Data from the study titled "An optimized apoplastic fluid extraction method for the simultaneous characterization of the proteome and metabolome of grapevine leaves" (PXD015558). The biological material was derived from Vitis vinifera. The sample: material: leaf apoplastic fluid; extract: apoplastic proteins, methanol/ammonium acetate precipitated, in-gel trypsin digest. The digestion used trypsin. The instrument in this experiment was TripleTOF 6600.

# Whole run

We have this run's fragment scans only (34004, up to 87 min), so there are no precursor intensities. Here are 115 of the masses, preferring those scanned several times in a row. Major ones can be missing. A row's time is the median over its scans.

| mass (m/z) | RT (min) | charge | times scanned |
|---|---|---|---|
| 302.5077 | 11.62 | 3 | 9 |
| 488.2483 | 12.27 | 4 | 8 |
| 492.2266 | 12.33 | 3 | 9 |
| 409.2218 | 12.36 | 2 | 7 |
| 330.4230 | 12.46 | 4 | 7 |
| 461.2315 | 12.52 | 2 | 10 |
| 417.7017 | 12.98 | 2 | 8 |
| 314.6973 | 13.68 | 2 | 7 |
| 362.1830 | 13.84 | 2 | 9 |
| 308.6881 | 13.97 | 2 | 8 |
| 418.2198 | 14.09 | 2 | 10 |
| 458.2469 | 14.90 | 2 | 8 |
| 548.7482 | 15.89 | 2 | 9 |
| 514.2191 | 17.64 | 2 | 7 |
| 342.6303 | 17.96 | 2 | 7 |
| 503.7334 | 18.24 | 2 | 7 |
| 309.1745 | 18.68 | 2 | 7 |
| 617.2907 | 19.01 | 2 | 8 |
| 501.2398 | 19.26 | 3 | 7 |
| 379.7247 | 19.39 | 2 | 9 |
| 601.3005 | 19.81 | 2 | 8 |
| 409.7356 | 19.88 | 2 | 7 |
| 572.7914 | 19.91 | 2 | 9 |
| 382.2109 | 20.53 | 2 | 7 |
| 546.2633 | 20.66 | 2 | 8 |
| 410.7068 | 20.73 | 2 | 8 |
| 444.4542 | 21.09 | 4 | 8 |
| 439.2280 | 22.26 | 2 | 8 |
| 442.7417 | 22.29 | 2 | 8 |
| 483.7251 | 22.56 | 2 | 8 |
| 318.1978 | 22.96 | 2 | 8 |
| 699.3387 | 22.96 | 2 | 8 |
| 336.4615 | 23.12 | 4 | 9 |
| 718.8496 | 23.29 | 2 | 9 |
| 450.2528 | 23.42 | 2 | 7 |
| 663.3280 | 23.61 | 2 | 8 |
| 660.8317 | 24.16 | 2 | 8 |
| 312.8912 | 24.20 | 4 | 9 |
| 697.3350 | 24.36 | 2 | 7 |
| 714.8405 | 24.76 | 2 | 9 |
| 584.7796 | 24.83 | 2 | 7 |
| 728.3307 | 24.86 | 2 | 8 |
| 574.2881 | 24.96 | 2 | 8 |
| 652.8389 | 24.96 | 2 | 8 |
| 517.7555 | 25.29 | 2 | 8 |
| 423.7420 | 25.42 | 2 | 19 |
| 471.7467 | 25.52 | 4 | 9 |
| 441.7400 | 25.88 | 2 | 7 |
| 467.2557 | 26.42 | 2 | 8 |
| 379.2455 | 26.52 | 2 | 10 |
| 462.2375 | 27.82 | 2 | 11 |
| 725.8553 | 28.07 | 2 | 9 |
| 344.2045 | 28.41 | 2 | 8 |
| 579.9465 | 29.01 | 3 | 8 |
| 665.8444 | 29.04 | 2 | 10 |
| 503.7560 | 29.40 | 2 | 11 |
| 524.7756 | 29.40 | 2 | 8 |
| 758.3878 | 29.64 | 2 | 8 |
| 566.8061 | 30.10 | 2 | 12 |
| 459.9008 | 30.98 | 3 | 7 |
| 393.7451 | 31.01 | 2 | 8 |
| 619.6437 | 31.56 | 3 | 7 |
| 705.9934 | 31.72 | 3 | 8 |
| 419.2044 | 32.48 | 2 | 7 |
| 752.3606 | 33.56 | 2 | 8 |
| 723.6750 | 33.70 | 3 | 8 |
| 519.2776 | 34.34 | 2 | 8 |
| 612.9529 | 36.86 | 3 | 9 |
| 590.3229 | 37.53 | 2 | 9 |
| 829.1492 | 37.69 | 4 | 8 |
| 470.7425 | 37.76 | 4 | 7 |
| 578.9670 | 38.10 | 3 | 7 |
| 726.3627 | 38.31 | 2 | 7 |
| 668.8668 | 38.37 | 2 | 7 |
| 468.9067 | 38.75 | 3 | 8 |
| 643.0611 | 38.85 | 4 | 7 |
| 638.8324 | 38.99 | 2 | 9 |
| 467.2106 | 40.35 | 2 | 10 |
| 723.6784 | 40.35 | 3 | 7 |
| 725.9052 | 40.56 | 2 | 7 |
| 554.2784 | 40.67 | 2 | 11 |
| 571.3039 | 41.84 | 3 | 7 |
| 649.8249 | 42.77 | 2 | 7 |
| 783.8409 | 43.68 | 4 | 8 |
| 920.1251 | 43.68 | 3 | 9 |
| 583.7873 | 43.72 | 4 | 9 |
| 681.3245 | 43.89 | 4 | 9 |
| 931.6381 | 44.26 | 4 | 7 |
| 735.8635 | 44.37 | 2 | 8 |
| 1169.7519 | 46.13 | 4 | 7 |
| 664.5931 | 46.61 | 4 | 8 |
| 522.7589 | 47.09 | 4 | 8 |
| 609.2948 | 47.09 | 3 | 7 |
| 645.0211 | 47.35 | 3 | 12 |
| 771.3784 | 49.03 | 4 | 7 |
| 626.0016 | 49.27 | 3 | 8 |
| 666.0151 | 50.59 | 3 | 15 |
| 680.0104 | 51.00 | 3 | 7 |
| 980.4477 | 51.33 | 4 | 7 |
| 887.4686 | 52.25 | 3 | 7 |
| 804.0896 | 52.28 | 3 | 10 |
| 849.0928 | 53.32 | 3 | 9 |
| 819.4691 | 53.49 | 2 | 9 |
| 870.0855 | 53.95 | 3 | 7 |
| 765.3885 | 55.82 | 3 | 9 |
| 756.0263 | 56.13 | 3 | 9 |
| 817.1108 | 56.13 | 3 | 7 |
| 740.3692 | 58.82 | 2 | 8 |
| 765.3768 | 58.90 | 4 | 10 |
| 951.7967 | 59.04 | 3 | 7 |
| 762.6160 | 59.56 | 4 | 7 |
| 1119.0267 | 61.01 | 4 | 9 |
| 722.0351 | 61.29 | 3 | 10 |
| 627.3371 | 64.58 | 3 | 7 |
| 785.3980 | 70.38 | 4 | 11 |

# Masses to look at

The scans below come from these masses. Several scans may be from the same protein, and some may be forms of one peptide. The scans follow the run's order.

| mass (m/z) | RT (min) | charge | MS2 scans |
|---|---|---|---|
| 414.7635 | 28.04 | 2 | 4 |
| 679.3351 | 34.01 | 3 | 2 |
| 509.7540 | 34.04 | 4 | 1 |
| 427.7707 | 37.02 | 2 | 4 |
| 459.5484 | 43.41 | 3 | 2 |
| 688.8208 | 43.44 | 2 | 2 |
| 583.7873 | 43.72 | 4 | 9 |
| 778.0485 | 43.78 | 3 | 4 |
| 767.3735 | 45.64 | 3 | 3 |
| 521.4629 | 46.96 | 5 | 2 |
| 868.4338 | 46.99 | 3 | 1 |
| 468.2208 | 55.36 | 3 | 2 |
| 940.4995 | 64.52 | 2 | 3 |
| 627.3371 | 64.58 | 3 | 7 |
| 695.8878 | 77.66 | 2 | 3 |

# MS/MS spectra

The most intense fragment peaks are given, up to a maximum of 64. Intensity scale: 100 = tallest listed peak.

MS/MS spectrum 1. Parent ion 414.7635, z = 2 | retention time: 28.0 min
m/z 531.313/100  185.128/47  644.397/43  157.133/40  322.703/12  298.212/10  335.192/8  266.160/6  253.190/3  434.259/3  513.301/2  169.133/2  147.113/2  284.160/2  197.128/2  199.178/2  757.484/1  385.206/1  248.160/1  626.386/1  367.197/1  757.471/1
Assignments: 147.11 y1; 157.13 a2; 169.13 int. PV-CO; 185.13 b2; 197.13 int. PV; 248.16 y2; 266.16 y5²⁺; 284.16 int. PVS; 298.21 b3; 322.70 y6²⁺; 335.19 y3; 385.21 int. PVST; 434.26 y4; 513.30 y5-H2O; 531.31 y5; 626.39 y6-H2O; 644.40 y6; 757.48 y7
Interpretation: ALLPVSTK 99%

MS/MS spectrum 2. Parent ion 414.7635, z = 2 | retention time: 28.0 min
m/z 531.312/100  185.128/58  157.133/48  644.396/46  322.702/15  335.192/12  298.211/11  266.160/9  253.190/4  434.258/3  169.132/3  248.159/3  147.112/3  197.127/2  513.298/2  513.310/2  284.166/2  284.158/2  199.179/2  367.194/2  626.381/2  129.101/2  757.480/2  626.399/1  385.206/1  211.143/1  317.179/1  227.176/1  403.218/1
The same precursor as scan 1 and at about the same time. Shared peaks include scan 1's y2, y3, y4, y5, y5²⁺, y6, y6²⁺ and y7.
Assignments: 129.10 y1-H2O; 147.11 y1; 157.13 a2; 169.13 int. PV-CO; 185.13 b2; 197.13 int. PV; 199.18 int. LL-CO; 211.14 int. LP; 227.18 int. LL; 248.16 y2; 266.16 y5²⁺; 284.16 int. PVS; 298.21 b3; 317.18 y3-H2O; 322.70 y6²⁺; 335.19 y3; 385.21 int. PVST; 434.26 y4; 513.30 y5-H2O; 531.31 y5; 626.38 y6-H2O; 644.40 y6; 757.48 y7
Interpretation: ALLPVSTK 99%

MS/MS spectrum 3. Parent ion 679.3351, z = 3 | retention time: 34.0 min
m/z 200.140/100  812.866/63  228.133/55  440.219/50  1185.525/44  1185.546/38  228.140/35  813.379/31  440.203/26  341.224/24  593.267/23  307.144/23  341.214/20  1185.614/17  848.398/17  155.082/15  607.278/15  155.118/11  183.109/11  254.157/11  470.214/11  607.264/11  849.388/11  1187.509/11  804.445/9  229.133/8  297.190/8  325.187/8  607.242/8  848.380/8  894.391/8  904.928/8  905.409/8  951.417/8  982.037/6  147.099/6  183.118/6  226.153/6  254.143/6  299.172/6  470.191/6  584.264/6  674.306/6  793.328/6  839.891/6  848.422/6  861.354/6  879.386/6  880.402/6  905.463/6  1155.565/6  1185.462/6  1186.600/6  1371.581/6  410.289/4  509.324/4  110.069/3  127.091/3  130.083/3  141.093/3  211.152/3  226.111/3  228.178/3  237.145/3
Assignments: 110.07 imm(H); 130.08 y1-NH3; 155.08 int. PG; 200.14 a2; 228.13 b2; 229.13 b2 13C; 307.14 y2; 325.19 int. APGV; 341.21 b3; 440.22 int. PGVAD; 470.21 y3; 584.26 y9-H2O²⁺; 593.27 y9²⁺; 607.26 y4; 793.33 y5; 812.87 y14²⁺; 813.38 y14²⁺ 13C; 839.89 y15-NH3²⁺; 848.38 y15²⁺; 894.39 y6; 904.93 y16²⁺; 951.42 y7; 1185.53 y9; 1371.58 y11
Interpretation: NILAPGVADPHGTWHYC[+57.0215]K 99%

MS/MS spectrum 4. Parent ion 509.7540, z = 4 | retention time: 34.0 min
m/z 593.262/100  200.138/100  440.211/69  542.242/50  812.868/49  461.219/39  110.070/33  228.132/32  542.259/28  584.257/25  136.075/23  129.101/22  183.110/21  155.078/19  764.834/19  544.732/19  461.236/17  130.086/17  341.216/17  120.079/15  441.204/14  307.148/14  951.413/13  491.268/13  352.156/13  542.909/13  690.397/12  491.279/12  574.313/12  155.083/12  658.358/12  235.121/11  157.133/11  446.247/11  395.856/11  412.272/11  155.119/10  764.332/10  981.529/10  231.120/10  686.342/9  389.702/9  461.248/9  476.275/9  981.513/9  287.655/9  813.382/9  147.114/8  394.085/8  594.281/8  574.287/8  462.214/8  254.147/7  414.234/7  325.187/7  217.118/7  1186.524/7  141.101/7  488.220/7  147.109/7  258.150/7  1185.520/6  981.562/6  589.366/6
Same neutral mass as scan 3, in a different charge state and at about the same time. Shared peaks include scan 3's b2, b3, y2, y7, y9, y9²⁺ and y14²⁺.
Assignments: 110.07 imm(H); 129.10 y1-H2O; 130.09 y1-NH3; 136.08 imm(Y); 147.11 y1; 155.08 int. PG; 200.14 a2; 228.13 b2; 235.12 int. PH; 254.15 int. PGV; 307.15 y2; 325.19 int. APGV; 341.22 b3; 395.86 y9³⁺; 412.27 b4; 440.21 int. PGVAD; 491.28 b5-H2O; 542.24 y14³⁺; 544.73 y8²⁺; 584.26 y9-H2O²⁺; 593.26 y9²⁺; 764.33 y13²⁺; 764.83 y13²⁺ 13C; 812.87 y14²⁺; 813.38 y14²⁺ 13C; 951.41 y7; 1185.52 y9; 1186.52 y9 13C
Interpretation: NILAPGVADPHGTWHYC[+57.0215]K 99%

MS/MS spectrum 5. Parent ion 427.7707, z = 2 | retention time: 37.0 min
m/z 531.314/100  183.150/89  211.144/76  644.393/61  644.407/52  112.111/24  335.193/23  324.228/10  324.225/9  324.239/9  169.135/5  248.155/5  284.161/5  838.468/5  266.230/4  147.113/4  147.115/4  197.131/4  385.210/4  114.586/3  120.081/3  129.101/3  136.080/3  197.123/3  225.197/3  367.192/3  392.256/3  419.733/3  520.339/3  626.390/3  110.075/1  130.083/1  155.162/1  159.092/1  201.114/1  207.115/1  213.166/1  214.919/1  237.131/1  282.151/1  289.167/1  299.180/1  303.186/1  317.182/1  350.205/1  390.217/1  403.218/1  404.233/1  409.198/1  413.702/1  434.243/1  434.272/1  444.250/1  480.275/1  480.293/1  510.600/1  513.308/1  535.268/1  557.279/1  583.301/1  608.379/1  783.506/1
Assignments: no ion series assigned
Interpretation: unidentified

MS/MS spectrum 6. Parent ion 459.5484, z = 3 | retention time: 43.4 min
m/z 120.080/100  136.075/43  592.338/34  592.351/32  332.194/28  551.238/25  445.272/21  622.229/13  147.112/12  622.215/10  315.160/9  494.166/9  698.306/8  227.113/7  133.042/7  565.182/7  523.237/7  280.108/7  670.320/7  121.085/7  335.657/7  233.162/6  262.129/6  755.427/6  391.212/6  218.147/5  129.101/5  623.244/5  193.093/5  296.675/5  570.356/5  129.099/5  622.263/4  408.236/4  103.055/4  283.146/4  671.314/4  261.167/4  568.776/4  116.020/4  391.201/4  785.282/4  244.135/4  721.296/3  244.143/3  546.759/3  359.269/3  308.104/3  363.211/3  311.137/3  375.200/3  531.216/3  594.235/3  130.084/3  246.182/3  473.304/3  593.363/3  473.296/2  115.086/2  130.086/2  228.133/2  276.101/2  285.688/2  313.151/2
Assignments: 120.08 imm(F); 121.09 imm(F) 13C; 129.10 y1-H2O; 130.09 y1-NH3; 133.04 a1; 136.08 imm(Y); 147.11 y1; 218.15 y2; 228.13 int. IN; 280.11 a2; 283.15 int. YF-CO; 296.68 y5²⁺; 308.10 b2; 311.14 int. YF; 315.16 y3-NH3; 332.19 y3; 375.20 int. FIN; 445.27 y4; 494.17 b4; 592.35 y5; 593.36 y5 13C; 594.24 a6; 622.23 b6; 623.24 b6 13C; 785.28 b7
Interpretation: C[+57.0215]FADAGYFINAK 99%

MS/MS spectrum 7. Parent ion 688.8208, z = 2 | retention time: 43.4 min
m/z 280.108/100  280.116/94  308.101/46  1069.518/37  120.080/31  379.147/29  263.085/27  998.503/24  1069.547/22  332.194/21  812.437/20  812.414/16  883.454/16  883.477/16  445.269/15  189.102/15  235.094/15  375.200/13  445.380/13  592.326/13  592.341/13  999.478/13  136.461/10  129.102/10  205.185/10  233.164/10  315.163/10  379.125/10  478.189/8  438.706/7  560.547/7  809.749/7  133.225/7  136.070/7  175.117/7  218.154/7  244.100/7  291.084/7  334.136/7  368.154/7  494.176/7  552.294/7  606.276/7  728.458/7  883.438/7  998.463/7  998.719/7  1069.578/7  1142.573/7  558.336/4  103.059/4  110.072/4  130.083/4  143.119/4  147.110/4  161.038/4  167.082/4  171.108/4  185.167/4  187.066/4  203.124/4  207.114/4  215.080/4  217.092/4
Same neutral mass as scan 6, in a different charge state and at about the same time. The peaks in common include that scan's b2, b4, y1, y2, y3, y4 and y5.
Assignments: 120.08 imm(F); 129.10 y1-H2O; 130.08 y1-NH3; 147.11 y1; 218.15 y2; 280.11 a2; 308.10 b2; 315.16 y3-NH3; 332.19 y3; 334.14 int. FAD; 375.20 int. FIN; 379.15 b3; 445.27 y4; 494.18 b4; 592.34 y5; 812.44 y7; 883.48 y8; 998.50 y9; 1069.52 y10
Interpretation: C[+57.0215]FADAGYFINAK 99%

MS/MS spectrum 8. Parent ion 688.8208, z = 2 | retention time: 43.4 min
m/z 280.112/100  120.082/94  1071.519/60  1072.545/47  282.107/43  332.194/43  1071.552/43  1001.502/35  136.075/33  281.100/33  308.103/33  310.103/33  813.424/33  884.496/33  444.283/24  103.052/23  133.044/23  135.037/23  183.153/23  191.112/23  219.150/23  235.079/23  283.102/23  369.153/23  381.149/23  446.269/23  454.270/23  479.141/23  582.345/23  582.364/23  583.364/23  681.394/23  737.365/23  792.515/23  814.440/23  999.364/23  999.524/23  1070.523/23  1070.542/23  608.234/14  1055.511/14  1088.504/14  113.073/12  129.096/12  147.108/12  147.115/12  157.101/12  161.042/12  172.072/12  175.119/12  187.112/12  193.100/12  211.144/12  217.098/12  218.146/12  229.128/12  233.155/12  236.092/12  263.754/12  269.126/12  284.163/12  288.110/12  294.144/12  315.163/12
Same precursor as scan 7 and at about the same time. Shared peaks include scan 7's b2, y1 and y3.
Assignments: 120.08 imm(F); 133.04 a1; 136.08 imm(Y); 147.12 y1; 218.15 y2; 280.11 a2; 308.10 b2; 315.16 y3-NH3; 332.19 y3
Interpretation: C[+57.0215]FADAGYFINAK 90%

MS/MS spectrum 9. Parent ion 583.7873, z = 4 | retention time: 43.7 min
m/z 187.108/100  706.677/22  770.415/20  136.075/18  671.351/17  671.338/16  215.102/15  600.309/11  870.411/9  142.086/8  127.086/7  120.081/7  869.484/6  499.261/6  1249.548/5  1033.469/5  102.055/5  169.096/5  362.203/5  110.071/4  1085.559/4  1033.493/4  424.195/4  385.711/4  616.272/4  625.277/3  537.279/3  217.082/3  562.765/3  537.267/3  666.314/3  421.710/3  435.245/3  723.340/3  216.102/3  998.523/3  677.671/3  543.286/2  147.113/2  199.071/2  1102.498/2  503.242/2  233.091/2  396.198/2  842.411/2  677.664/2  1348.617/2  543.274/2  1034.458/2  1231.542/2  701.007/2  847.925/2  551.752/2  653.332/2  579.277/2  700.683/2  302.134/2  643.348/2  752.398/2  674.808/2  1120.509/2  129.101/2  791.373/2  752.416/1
Assignments: 102.06 imm(E); 110.07 imm(H); 120.08 imm(F); 129.10 y1-H2O; 136.08 imm(Y); 147.11 y1; 187.11 a2; 199.07 int. SE-H2O; 215.10 b2; 216.10 int. SGA; 217.08 int. SE; 302.13 b3; 362.20 y4; 385.71 y8²⁺; 435.25 y9²⁺; 499.26 y5; 543.29 y11²⁺; 579.28 p-H2O⁴⁺; 600.31 y6; 653.33 y7-H2O; 671.35 y7; 677.67 y20³⁺; 706.68 y21³⁺; 752.40 y8-H2O; 770.42 y8; 791.37 y15²⁺; 847.93 y16²⁺; 869.48 y9; 998.52 y10; 1085.56 y11
Interpretation: DVSGAAHIEGFYSEVVATHGSAK 99%

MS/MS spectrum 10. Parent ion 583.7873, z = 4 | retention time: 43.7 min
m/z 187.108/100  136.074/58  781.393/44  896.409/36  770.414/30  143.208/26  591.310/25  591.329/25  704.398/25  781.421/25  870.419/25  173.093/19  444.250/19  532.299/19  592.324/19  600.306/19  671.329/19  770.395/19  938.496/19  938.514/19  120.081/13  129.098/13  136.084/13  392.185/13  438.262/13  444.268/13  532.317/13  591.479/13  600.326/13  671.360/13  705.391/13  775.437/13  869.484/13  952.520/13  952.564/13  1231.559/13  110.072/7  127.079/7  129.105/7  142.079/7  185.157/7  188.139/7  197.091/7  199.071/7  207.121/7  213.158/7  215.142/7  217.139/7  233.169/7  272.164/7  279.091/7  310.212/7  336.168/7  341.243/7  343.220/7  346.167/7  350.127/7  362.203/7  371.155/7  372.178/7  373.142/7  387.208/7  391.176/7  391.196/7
Same precursor as scan 9 and at about the same time. Shared peaks include that scan's y4, y6, y8 and y9.
Assignments: 110.07 imm(H); 120.08 imm(F); 129.11 y1-H2O; 136.07 imm(Y); 173.09 y4-NH3²⁺; 187.11 a2; 197.09 b2-H2O; 272.16 int. VAT; 362.20 y4; 600.31 y6; 770.41 y8; 869.48 y9
Interpretation: DVSGAAHIEGFYSEVVATHGSAK 60%

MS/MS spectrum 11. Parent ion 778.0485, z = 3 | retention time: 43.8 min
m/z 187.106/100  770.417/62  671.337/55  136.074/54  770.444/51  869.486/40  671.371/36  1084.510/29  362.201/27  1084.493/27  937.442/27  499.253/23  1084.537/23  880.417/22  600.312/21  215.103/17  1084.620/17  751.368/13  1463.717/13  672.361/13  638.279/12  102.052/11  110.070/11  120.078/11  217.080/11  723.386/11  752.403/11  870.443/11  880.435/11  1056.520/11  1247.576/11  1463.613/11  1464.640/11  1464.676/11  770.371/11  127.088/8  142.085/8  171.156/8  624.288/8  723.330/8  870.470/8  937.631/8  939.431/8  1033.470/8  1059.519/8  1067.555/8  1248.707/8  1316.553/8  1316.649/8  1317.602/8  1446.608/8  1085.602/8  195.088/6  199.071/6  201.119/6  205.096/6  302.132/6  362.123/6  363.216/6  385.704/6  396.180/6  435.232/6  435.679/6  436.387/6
Same neutral mass as scan 9, in a different charge state and at about the same time. The peaks in common include that scan's b3, y4, y5, y6, y7, y8, y8²⁺ and y9.
Assignments: 102.05 imm(E); 110.07 imm(H); 120.08 imm(F); 136.07 imm(Y); 187.11 a2; 195.09 int. HG; 199.07 int. SE-H2O; 201.12 y2-NH3; 205.10 int. GF; 215.10 b2; 217.08 int. SE; 302.13 b3; 362.20 y4; 385.70 y8²⁺; 435.23 y9²⁺; 499.25 y5; 600.31 y6; 624.29 b12²⁺; 638.28 b7; 671.34 y7; 723.33 b14-H2O²⁺; 723.39 a8; 751.37 b8; 752.40 y8-H2O; 770.42 y8; 869.49 y9; 880.42 b9; 937.44 b10; 1056.52 a11; 1059.52 y21²⁺; 1067.56 y11-H2O; 1084.51 b11; 1247.58 b12; 1316.55 b13-H2O; 1463.61 b14; 1464.64 b14 13C
Interpretation: DVSGAAHIEGFYSEVVATHGSAK 99%

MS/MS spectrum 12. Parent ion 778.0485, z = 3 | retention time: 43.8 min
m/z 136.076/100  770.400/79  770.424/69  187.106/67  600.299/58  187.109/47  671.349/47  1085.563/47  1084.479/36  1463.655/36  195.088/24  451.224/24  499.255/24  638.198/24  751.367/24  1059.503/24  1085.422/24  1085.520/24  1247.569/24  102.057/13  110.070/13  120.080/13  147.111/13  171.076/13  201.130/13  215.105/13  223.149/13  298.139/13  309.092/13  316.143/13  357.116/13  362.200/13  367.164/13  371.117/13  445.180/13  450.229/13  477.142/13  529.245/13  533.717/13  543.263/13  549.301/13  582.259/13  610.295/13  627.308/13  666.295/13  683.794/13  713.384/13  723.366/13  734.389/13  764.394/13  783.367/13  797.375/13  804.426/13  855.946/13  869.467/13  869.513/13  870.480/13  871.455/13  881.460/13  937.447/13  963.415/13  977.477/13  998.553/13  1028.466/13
Same precursor as scan 11 and at about the same time. Shared peaks include that scan's b12, y4, y5, y6, y7, y8, y9 and y21²⁺.
Assignments: 102.06 imm(E); 110.07 imm(H); 120.08 imm(F); 136.08 imm(Y); 147.11 y1; 187.11 int. VS; 187.11 a2; 195.09 int. HG; 201.13 y2-NH3; 215.11 b2; 298.14 int. SEV-H2O; 316.14 int. SEV; 362.20 y4; 367.16 int. ATHG; 451.22 int. AHIE; 499.26 y5; 543.26 y11²⁺; 600.30 y6; 671.35 y7; 723.37 a8; 751.37 b8; 770.42 y8; 869.47 y9; 870.48 y9 13C; 937.45 b10; 998.55 y10; 1059.50 y21²⁺; 1084.48 b11; 1085.56 y11; 1247.57 b12; 1463.66 b14
Interpretation: DVSGAAHIEGFYSEVVATHGSAK 99%

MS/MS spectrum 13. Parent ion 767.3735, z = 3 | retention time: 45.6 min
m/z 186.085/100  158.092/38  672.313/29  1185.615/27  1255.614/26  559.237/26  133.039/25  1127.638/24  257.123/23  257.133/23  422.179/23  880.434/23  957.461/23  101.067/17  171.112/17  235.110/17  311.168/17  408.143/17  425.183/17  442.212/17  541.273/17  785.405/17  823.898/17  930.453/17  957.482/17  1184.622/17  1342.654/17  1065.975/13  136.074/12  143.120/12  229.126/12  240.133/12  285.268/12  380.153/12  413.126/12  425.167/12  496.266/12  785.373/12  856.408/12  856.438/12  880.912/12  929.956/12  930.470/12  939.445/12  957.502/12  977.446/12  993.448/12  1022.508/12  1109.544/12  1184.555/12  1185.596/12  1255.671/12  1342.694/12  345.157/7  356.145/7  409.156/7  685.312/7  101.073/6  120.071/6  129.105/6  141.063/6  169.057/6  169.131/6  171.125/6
Assignments: 129.11 y1-H2O; 143.12 int. AV-CO; 158.09 a2; 169.06 b2-NH3; 171.11 int. AV; 186.09 b2; 229.13 a3; 257.12 b3; 413.13 int. HC[+57.0215]D; 422.18 y3; 425.18 b5-NH3; 442.21 b5; 541.27 b6; 559.24 y4; 672.31 y5; 785.41 y6; 823.90 y16²⁺; 856.44 y7; 880.43 y17²⁺; 929.96 y18²⁺; 930.45 y18²⁺ 13C; 930.47 y18²⁺ 13C; 939.45 y8-H2O; 957.48 y8; 1022.51 y20²⁺; 1109.54 y10-H2O; 1127.64 y10; 1184.62 y11; 1255.67 y12; 1342.69 y13
Interpretation: NAANAVLSGC[+57.0215]SAGGLTAILHC[+57.0215]DK 99%

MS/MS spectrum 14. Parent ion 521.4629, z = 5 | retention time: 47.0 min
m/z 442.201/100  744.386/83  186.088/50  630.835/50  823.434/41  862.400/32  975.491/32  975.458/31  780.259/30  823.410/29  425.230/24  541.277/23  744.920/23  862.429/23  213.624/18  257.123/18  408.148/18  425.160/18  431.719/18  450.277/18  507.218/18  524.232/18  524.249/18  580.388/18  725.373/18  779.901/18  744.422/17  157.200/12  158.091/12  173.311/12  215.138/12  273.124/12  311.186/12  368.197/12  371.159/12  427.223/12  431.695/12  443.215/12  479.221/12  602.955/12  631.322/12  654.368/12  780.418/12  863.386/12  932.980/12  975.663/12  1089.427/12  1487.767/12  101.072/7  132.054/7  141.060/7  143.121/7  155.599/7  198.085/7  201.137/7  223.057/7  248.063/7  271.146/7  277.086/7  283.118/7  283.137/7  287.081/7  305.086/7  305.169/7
Relative to scan 13, the neutral mass is about 303.18 Da heavier. Shared peaks include scan 13's b2, b3, b5 and b6. Moved by the same mass: scan 13's y4 to 862.40 (y6 here), y5 to 975.49 (y7 here).
Assignments: 158.09 a2; 186.09 b2; 215.14 int. LT; 257.12 b3; 287.08 int. SGC[+57.0215]-H2O; 305.09 int. SGC[+57.0215]; 305.17 y2-NH3; 371.16 b4; 425.16 b5-NH3; 431.70 y6²⁺; 442.20 b5; 450.28 y3; 479.22 y7-H2O²⁺; 524.25 b6-NH3; 541.28 b6; 630.84 y10²⁺; 654.37 b7; 744.39 y13²⁺; 779.90 y14²⁺; 780.42 b9-H2O; 823.43 y15²⁺; 862.40 y6; 975.46 y18²⁺; 975.49 y7; 1487.77 y13
Interpretation: NAANAVLSGC[+57.0215]SAGGLTAILHC[+57.0215]DKFR 99%

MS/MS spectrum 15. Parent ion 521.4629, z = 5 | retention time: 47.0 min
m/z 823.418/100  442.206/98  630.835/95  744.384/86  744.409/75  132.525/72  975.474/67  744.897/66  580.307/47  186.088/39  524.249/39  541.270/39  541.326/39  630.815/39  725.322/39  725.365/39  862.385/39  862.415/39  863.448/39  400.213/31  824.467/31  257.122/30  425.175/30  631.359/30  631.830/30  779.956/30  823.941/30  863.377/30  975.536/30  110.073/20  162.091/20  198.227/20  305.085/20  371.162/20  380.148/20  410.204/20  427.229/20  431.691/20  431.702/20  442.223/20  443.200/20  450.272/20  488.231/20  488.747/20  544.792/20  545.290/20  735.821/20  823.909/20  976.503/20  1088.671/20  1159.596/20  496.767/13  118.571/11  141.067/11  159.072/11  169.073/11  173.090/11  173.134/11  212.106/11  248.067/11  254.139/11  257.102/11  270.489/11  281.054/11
The same precursor as scan 14 and at about the same time. Shared peaks include that scan's b6, y3, y6, y6²⁺, y7, y10²⁺, y13²⁺ and y15²⁺.
Assignments: 110.07 imm(H); 141.07 int. SA-H2O; 159.07 int. SA; 173.09 int. TA; 186.09 b2; 248.07 int. C[+57.0215]S; 257.12 b3; 305.09 int. SGC[+57.0215]; 371.16 b4; 425.18 b5-NH3; 431.70 y6²⁺; 442.21 b5; 450.27 y3; 488.23 y7²⁺; 524.25 b6-NH3; 541.27 b6; 544.79 y8²⁺; 545.29 y8²⁺ 13C; 580.31 y9²⁺; 630.84 y10²⁺; 725.32 y5; 744.38 y13²⁺; 744.90 y13²⁺ 13C; 823.42 y15²⁺; 823.91 y15²⁺ 13C; 862.39 y6; 863.38 y6 13C; 975.47 y7; 1159.60 y9
Interpretation: NAANAVLSGC[+57.0215]SAGGLTAILHC[+57.0215]DKFR 99%

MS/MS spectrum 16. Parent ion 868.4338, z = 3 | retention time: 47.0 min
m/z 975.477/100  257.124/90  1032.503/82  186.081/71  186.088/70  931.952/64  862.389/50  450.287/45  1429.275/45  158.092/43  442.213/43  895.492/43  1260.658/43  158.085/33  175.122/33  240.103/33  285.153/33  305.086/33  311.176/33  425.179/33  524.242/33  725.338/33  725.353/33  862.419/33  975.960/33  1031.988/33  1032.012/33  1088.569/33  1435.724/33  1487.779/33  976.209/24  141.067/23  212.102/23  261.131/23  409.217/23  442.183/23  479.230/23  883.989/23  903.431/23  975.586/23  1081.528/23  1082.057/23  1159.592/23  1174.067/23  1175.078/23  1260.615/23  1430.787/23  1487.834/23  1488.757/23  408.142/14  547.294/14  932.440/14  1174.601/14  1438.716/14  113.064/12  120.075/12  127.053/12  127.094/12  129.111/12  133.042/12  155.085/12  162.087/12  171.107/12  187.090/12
The same neutral mass as scan 14, in a different charge state and at about the same time. Shared peaks include that scan's b2, b3, y3, y6, y7 and y13.
Assignments: 129.11 imm(R); 133.04 imm(C(cam)); 158.09 a2; 175.12 y1; 186.09 b2; 187.09 b2 13C; 240.10 b3-NH3; 257.12 b3; 285.15 int. NAV; 305.09 int. SGC[+57.0215]; 425.18 b5-NH3; 442.21 b5; 450.29 y3; 479.23 y7-H2O²⁺; 524.24 b6-NH3; 547.29 y4-H2O; 725.34 y5; 862.39 y6; 862.42 p-H2O³⁺; 903.43 y16²⁺; 931.95 y17²⁺; 932.44 y17²⁺ 13C; 975.48 y7; 1032.01 y19²⁺; 1081.53 y20²⁺; 1088.57 y8; 1159.59 y9; 1174.07 y22²⁺; 1260.66 y10; 1430.79 y12; 1487.78 y13
Interpretation: NAANAVLSGC[+57.0215]SAGGLTAILHC[+57.0215]DKFR 99%

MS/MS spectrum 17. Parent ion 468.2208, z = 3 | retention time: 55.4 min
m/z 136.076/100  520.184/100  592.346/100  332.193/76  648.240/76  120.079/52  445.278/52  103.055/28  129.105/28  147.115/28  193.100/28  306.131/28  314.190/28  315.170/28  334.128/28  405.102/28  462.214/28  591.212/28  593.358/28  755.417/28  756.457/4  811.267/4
Compared with scan 7, the neutral mass is about 26.01 Da heavier. The peaks in common include that scan's y1, y3, y4 and y5. Shifted by that mass: scan 7's b4 to 520.18.
Assignments: 120.08 imm(F); 129.11 y1-H2O; 136.08 imm(Y); 147.12 y1; 306.13 a2; 315.17 y3-NH3; 332.19 y3; 334.13 b2; 445.28 y4; 462.21 p-H2O³⁺; 520.18 b4; 591.21 b5; 592.35 y5; 593.36 y5 13C; 648.24 b6; 755.42 y6
Interpretation: [+26.0157]-C[+57.0215]FADAGYFINAK 90%

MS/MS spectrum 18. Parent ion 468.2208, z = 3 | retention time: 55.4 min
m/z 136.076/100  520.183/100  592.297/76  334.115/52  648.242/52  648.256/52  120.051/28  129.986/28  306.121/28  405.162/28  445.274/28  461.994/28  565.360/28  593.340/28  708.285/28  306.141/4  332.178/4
Assignments: 136.08 imm(Y); 306.12 a2; 334.12 b2; 405.16 b3; 445.27 y4; 520.18 b4; 648.24 b6
Interpretation: [+26.0157]-C[+57.0215]FADAGYFINAK 40%

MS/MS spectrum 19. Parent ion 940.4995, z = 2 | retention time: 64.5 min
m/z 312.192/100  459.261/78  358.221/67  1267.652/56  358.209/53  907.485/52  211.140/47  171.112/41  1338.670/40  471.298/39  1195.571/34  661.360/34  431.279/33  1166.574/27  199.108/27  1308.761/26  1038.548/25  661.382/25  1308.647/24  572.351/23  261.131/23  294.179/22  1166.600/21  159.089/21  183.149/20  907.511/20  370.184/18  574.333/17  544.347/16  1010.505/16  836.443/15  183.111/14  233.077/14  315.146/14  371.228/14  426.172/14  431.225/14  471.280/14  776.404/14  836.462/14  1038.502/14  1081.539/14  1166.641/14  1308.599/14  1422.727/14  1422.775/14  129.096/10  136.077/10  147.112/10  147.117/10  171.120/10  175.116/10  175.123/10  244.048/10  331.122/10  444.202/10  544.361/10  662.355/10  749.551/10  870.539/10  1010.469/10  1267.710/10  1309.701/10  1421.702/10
Assignments: 136.08 imm(Y); 147.11 y1; 159.09 imm(W); 171.11 a2; 199.11 b2; 294.18 b3-H2O; 312.19 b3; 358.21 int. PLF; 371.23 y3-NH3; 459.26 b4; 471.30 int. PLFI; 544.35 a5; 572.35 b5; 574.33 y4; 661.36 y5; 662.36 y5 13C; 776.40 y6; 870.54 b8; 1010.51 y8; 1081.54 y9; 1195.57 y10; 1308.65 y11; 1421.70 y12; 1422.73 y12 13C
Interpretation: TPLFIINAAYDSWQIK 99%

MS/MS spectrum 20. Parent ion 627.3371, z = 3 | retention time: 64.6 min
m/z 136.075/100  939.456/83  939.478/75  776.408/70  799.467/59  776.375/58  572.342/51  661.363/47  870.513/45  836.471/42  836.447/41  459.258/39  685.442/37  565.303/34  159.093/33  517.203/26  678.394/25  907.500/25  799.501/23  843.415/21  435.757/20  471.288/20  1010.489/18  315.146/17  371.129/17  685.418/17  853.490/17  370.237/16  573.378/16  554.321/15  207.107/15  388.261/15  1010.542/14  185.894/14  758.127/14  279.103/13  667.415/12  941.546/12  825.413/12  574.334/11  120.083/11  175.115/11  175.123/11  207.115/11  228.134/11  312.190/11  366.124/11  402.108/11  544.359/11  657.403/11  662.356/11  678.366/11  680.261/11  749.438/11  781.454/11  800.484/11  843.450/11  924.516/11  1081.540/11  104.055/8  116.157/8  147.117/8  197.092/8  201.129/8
Same neutral mass as scan 19, in a different charge state and at about the same time. Shared peaks include that scan's b4, b5, y1, y4, y5, y6, y8 and y9.
Assignments: 120.08 imm(F); 136.08 imm(Y); 147.12 y1; 159.09 imm(W); 228.13 int. IN; 312.19 b3; 315.15 int. WQ; 366.12 int. YDS; 388.26 y3; 459.26 b4; 517.20 int. DSWQ; 554.32 b5-H2O; 572.34 b5; 574.33 y4; 661.36 y5; 662.36 y5 13C; 667.42 b6-H2O; 685.42 b6; 776.41 y6; 781.45 b7-H2O; 799.47 b7; 853.49 b8-NH3; 870.51 b8; 924.52 b9-NH3; 939.46 y7; 941.55 b9; 1010.49 y8; 1081.54 y9
Interpretation: TPLFIINAAYDSWQIK 98%

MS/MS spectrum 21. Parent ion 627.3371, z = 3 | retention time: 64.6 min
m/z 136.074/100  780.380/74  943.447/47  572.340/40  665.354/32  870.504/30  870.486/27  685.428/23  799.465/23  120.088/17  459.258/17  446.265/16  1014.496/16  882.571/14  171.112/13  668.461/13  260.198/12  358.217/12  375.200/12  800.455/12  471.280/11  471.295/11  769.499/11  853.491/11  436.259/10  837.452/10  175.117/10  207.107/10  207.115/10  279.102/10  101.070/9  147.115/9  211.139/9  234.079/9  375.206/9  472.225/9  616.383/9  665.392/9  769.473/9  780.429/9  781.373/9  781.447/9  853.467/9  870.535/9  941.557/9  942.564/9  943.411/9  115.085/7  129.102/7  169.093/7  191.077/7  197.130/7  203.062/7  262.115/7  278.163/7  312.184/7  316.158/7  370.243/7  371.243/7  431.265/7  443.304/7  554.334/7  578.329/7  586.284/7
Same precursor as scan 20 and at about the same time. Recurring here: that scan's b3, b4, b5, b6, b7, b8, b9 and y1.
Assignments: 101.07 imm(Q); 129.10 y1-H2O; 136.07 imm(Y); 147.12 y1; 171.11 a2; 260.20 y2; 312.18 b3; 358.22 int. PLF; 370.24 y3-H2O; 431.27 a4; 459.26 b4; 471.30 int. PLFI; 554.33 b5-H2O; 572.34 b5; 685.43 b6; 781.45 b7-H2O; 799.47 b7; 800.46 b7 13C; 853.49 b8-NH3; 870.50 b8; 941.56 b9; 942.56 b9 13C
Interpretation: TPLFIINAAYDSWQIK 99%

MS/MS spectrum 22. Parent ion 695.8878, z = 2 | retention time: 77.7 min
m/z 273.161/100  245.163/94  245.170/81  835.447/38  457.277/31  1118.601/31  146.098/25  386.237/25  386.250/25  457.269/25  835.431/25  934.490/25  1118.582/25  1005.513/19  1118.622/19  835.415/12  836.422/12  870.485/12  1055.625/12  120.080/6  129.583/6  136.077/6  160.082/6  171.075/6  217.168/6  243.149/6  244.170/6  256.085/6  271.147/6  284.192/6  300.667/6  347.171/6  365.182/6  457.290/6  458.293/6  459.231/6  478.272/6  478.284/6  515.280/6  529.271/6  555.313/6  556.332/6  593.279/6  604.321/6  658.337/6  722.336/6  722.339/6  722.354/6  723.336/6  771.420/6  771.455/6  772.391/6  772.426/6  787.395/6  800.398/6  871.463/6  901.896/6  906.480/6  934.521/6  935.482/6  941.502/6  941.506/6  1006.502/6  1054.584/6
Assignments: 120.08 imm(F); 245.16 a2; 273.16 b2; 284.19 int. LAV; 347.17 y3-H2O; 365.18 y3; 386.25 b3; 457.28 b4; 459.23 y8-NH3²⁺; 478.27 y4; 556.33 b5; 593.28 y5; 658.34 y6-CH4SO; 722.34 y6; 771.42 y7-CH4SO; 772.43 y7-CH4SO 13C; 835.43 y7; 836.42 y7 13C; 870.49 y8-CH4SO; 934.49 y8; 935.48 y8 13C; 1005.51 y9; 1006.50 y9 13C; 1118.62 y10
Interpretation: [+26.0157]-VFLAVIEDLM[+15.9949]AK 85%

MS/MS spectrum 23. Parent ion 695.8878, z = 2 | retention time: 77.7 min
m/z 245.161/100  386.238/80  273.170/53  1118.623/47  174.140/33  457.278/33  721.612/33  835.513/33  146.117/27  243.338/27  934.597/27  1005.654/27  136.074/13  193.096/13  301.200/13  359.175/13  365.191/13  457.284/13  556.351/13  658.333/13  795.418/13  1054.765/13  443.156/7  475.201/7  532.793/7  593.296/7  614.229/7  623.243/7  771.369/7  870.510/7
Same precursor as scan 22 and at about the same time. Shared peaks include scan 22's b4, y3 and y10.
Assignments: 245.16 a2; 273.17 b2; 365.19 y3; 386.24 b3; 457.28 b4; 556.35 b5; 593.30 y5; 1118.62 y10
Interpretation: [+26.0157]-VFLAVIEDLM[+15.9949]AK 85%

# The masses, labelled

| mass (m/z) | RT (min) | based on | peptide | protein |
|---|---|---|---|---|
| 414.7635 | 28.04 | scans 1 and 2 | ALLPVSTK | Pectin acetylesterase (A0ABY9BK45) |
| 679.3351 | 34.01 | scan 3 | NILAPGVADPHGTWHYC[+57.0215]K | Pectin acetylesterase (A0ABY9BK45) |
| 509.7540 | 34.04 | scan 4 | NILAPGVADPHGTWHYC[+57.0215]K | Pectin acetylesterase (A0ABY9BK45) |
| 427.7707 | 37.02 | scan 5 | unknown | - |
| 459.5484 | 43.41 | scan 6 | C[+57.0215]FADAGYFINAK | Pectin acetylesterase (A0ABY9BK45) |
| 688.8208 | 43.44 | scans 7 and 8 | C[+57.0215]FADAGYFINAK | Pectin acetylesterase (A0ABY9BK45) |
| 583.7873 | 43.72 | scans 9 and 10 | DVSGAAHIEGFYSEVVATHGSAK | Pectin acetylesterase (A0ABY9BK45) |
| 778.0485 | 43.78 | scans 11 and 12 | DVSGAAHIEGFYSEVVATHGSAK | Pectin acetylesterase (A0ABY9BK45) |
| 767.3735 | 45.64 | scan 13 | NAANAVLSGC[+57.0215]SAGGLTAILHC[+57.0215]DK | Pectin acetylesterase (A0ABY9BK45) |
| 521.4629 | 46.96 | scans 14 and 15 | NAANAVLSGC[+57.0215]SAGGLTAILHC[+57.0215]DKFR | Pectin acetylesterase (A0ABY9BK45) |
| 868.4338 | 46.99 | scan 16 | NAANAVLSGC[+57.0215]SAGGLTAILHC[+57.0215]DKFR | Pectin acetylesterase (A0ABY9BK45) |
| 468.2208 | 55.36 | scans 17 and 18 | [+26.0157]-C[+57.0215]FADAGYFINAK | Pectin acetylesterase (A0ABY9BK45) |
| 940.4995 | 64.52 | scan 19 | TPLFIINAAYDSWQIK | Pectin acetylesterase (A0ABY9BK45) |
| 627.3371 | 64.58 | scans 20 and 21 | TPLFIINAAYDSWQIK | Pectin acetylesterase (A0ABY9BK45) |
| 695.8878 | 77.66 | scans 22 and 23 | [+26.0157]-VFLAVIEDLM[+15.9949]AK | Pectin acetylesterase (A0ABY9BK45) |

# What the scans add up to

- Scans 1, 2, 3, 4, 6, 7, 8, 9, 11, 12, 13, 14, 15, 16, 17, 19, 20, 21, 22 and 23: 8 peptides of Pectin acetylesterase (VitviT2T_002867, A0ABY9BK45). These scans cover residues 188-199, 203-235, 238-272 and 299-332 of its 576 residues. Scans 10 and 18 may belong here too.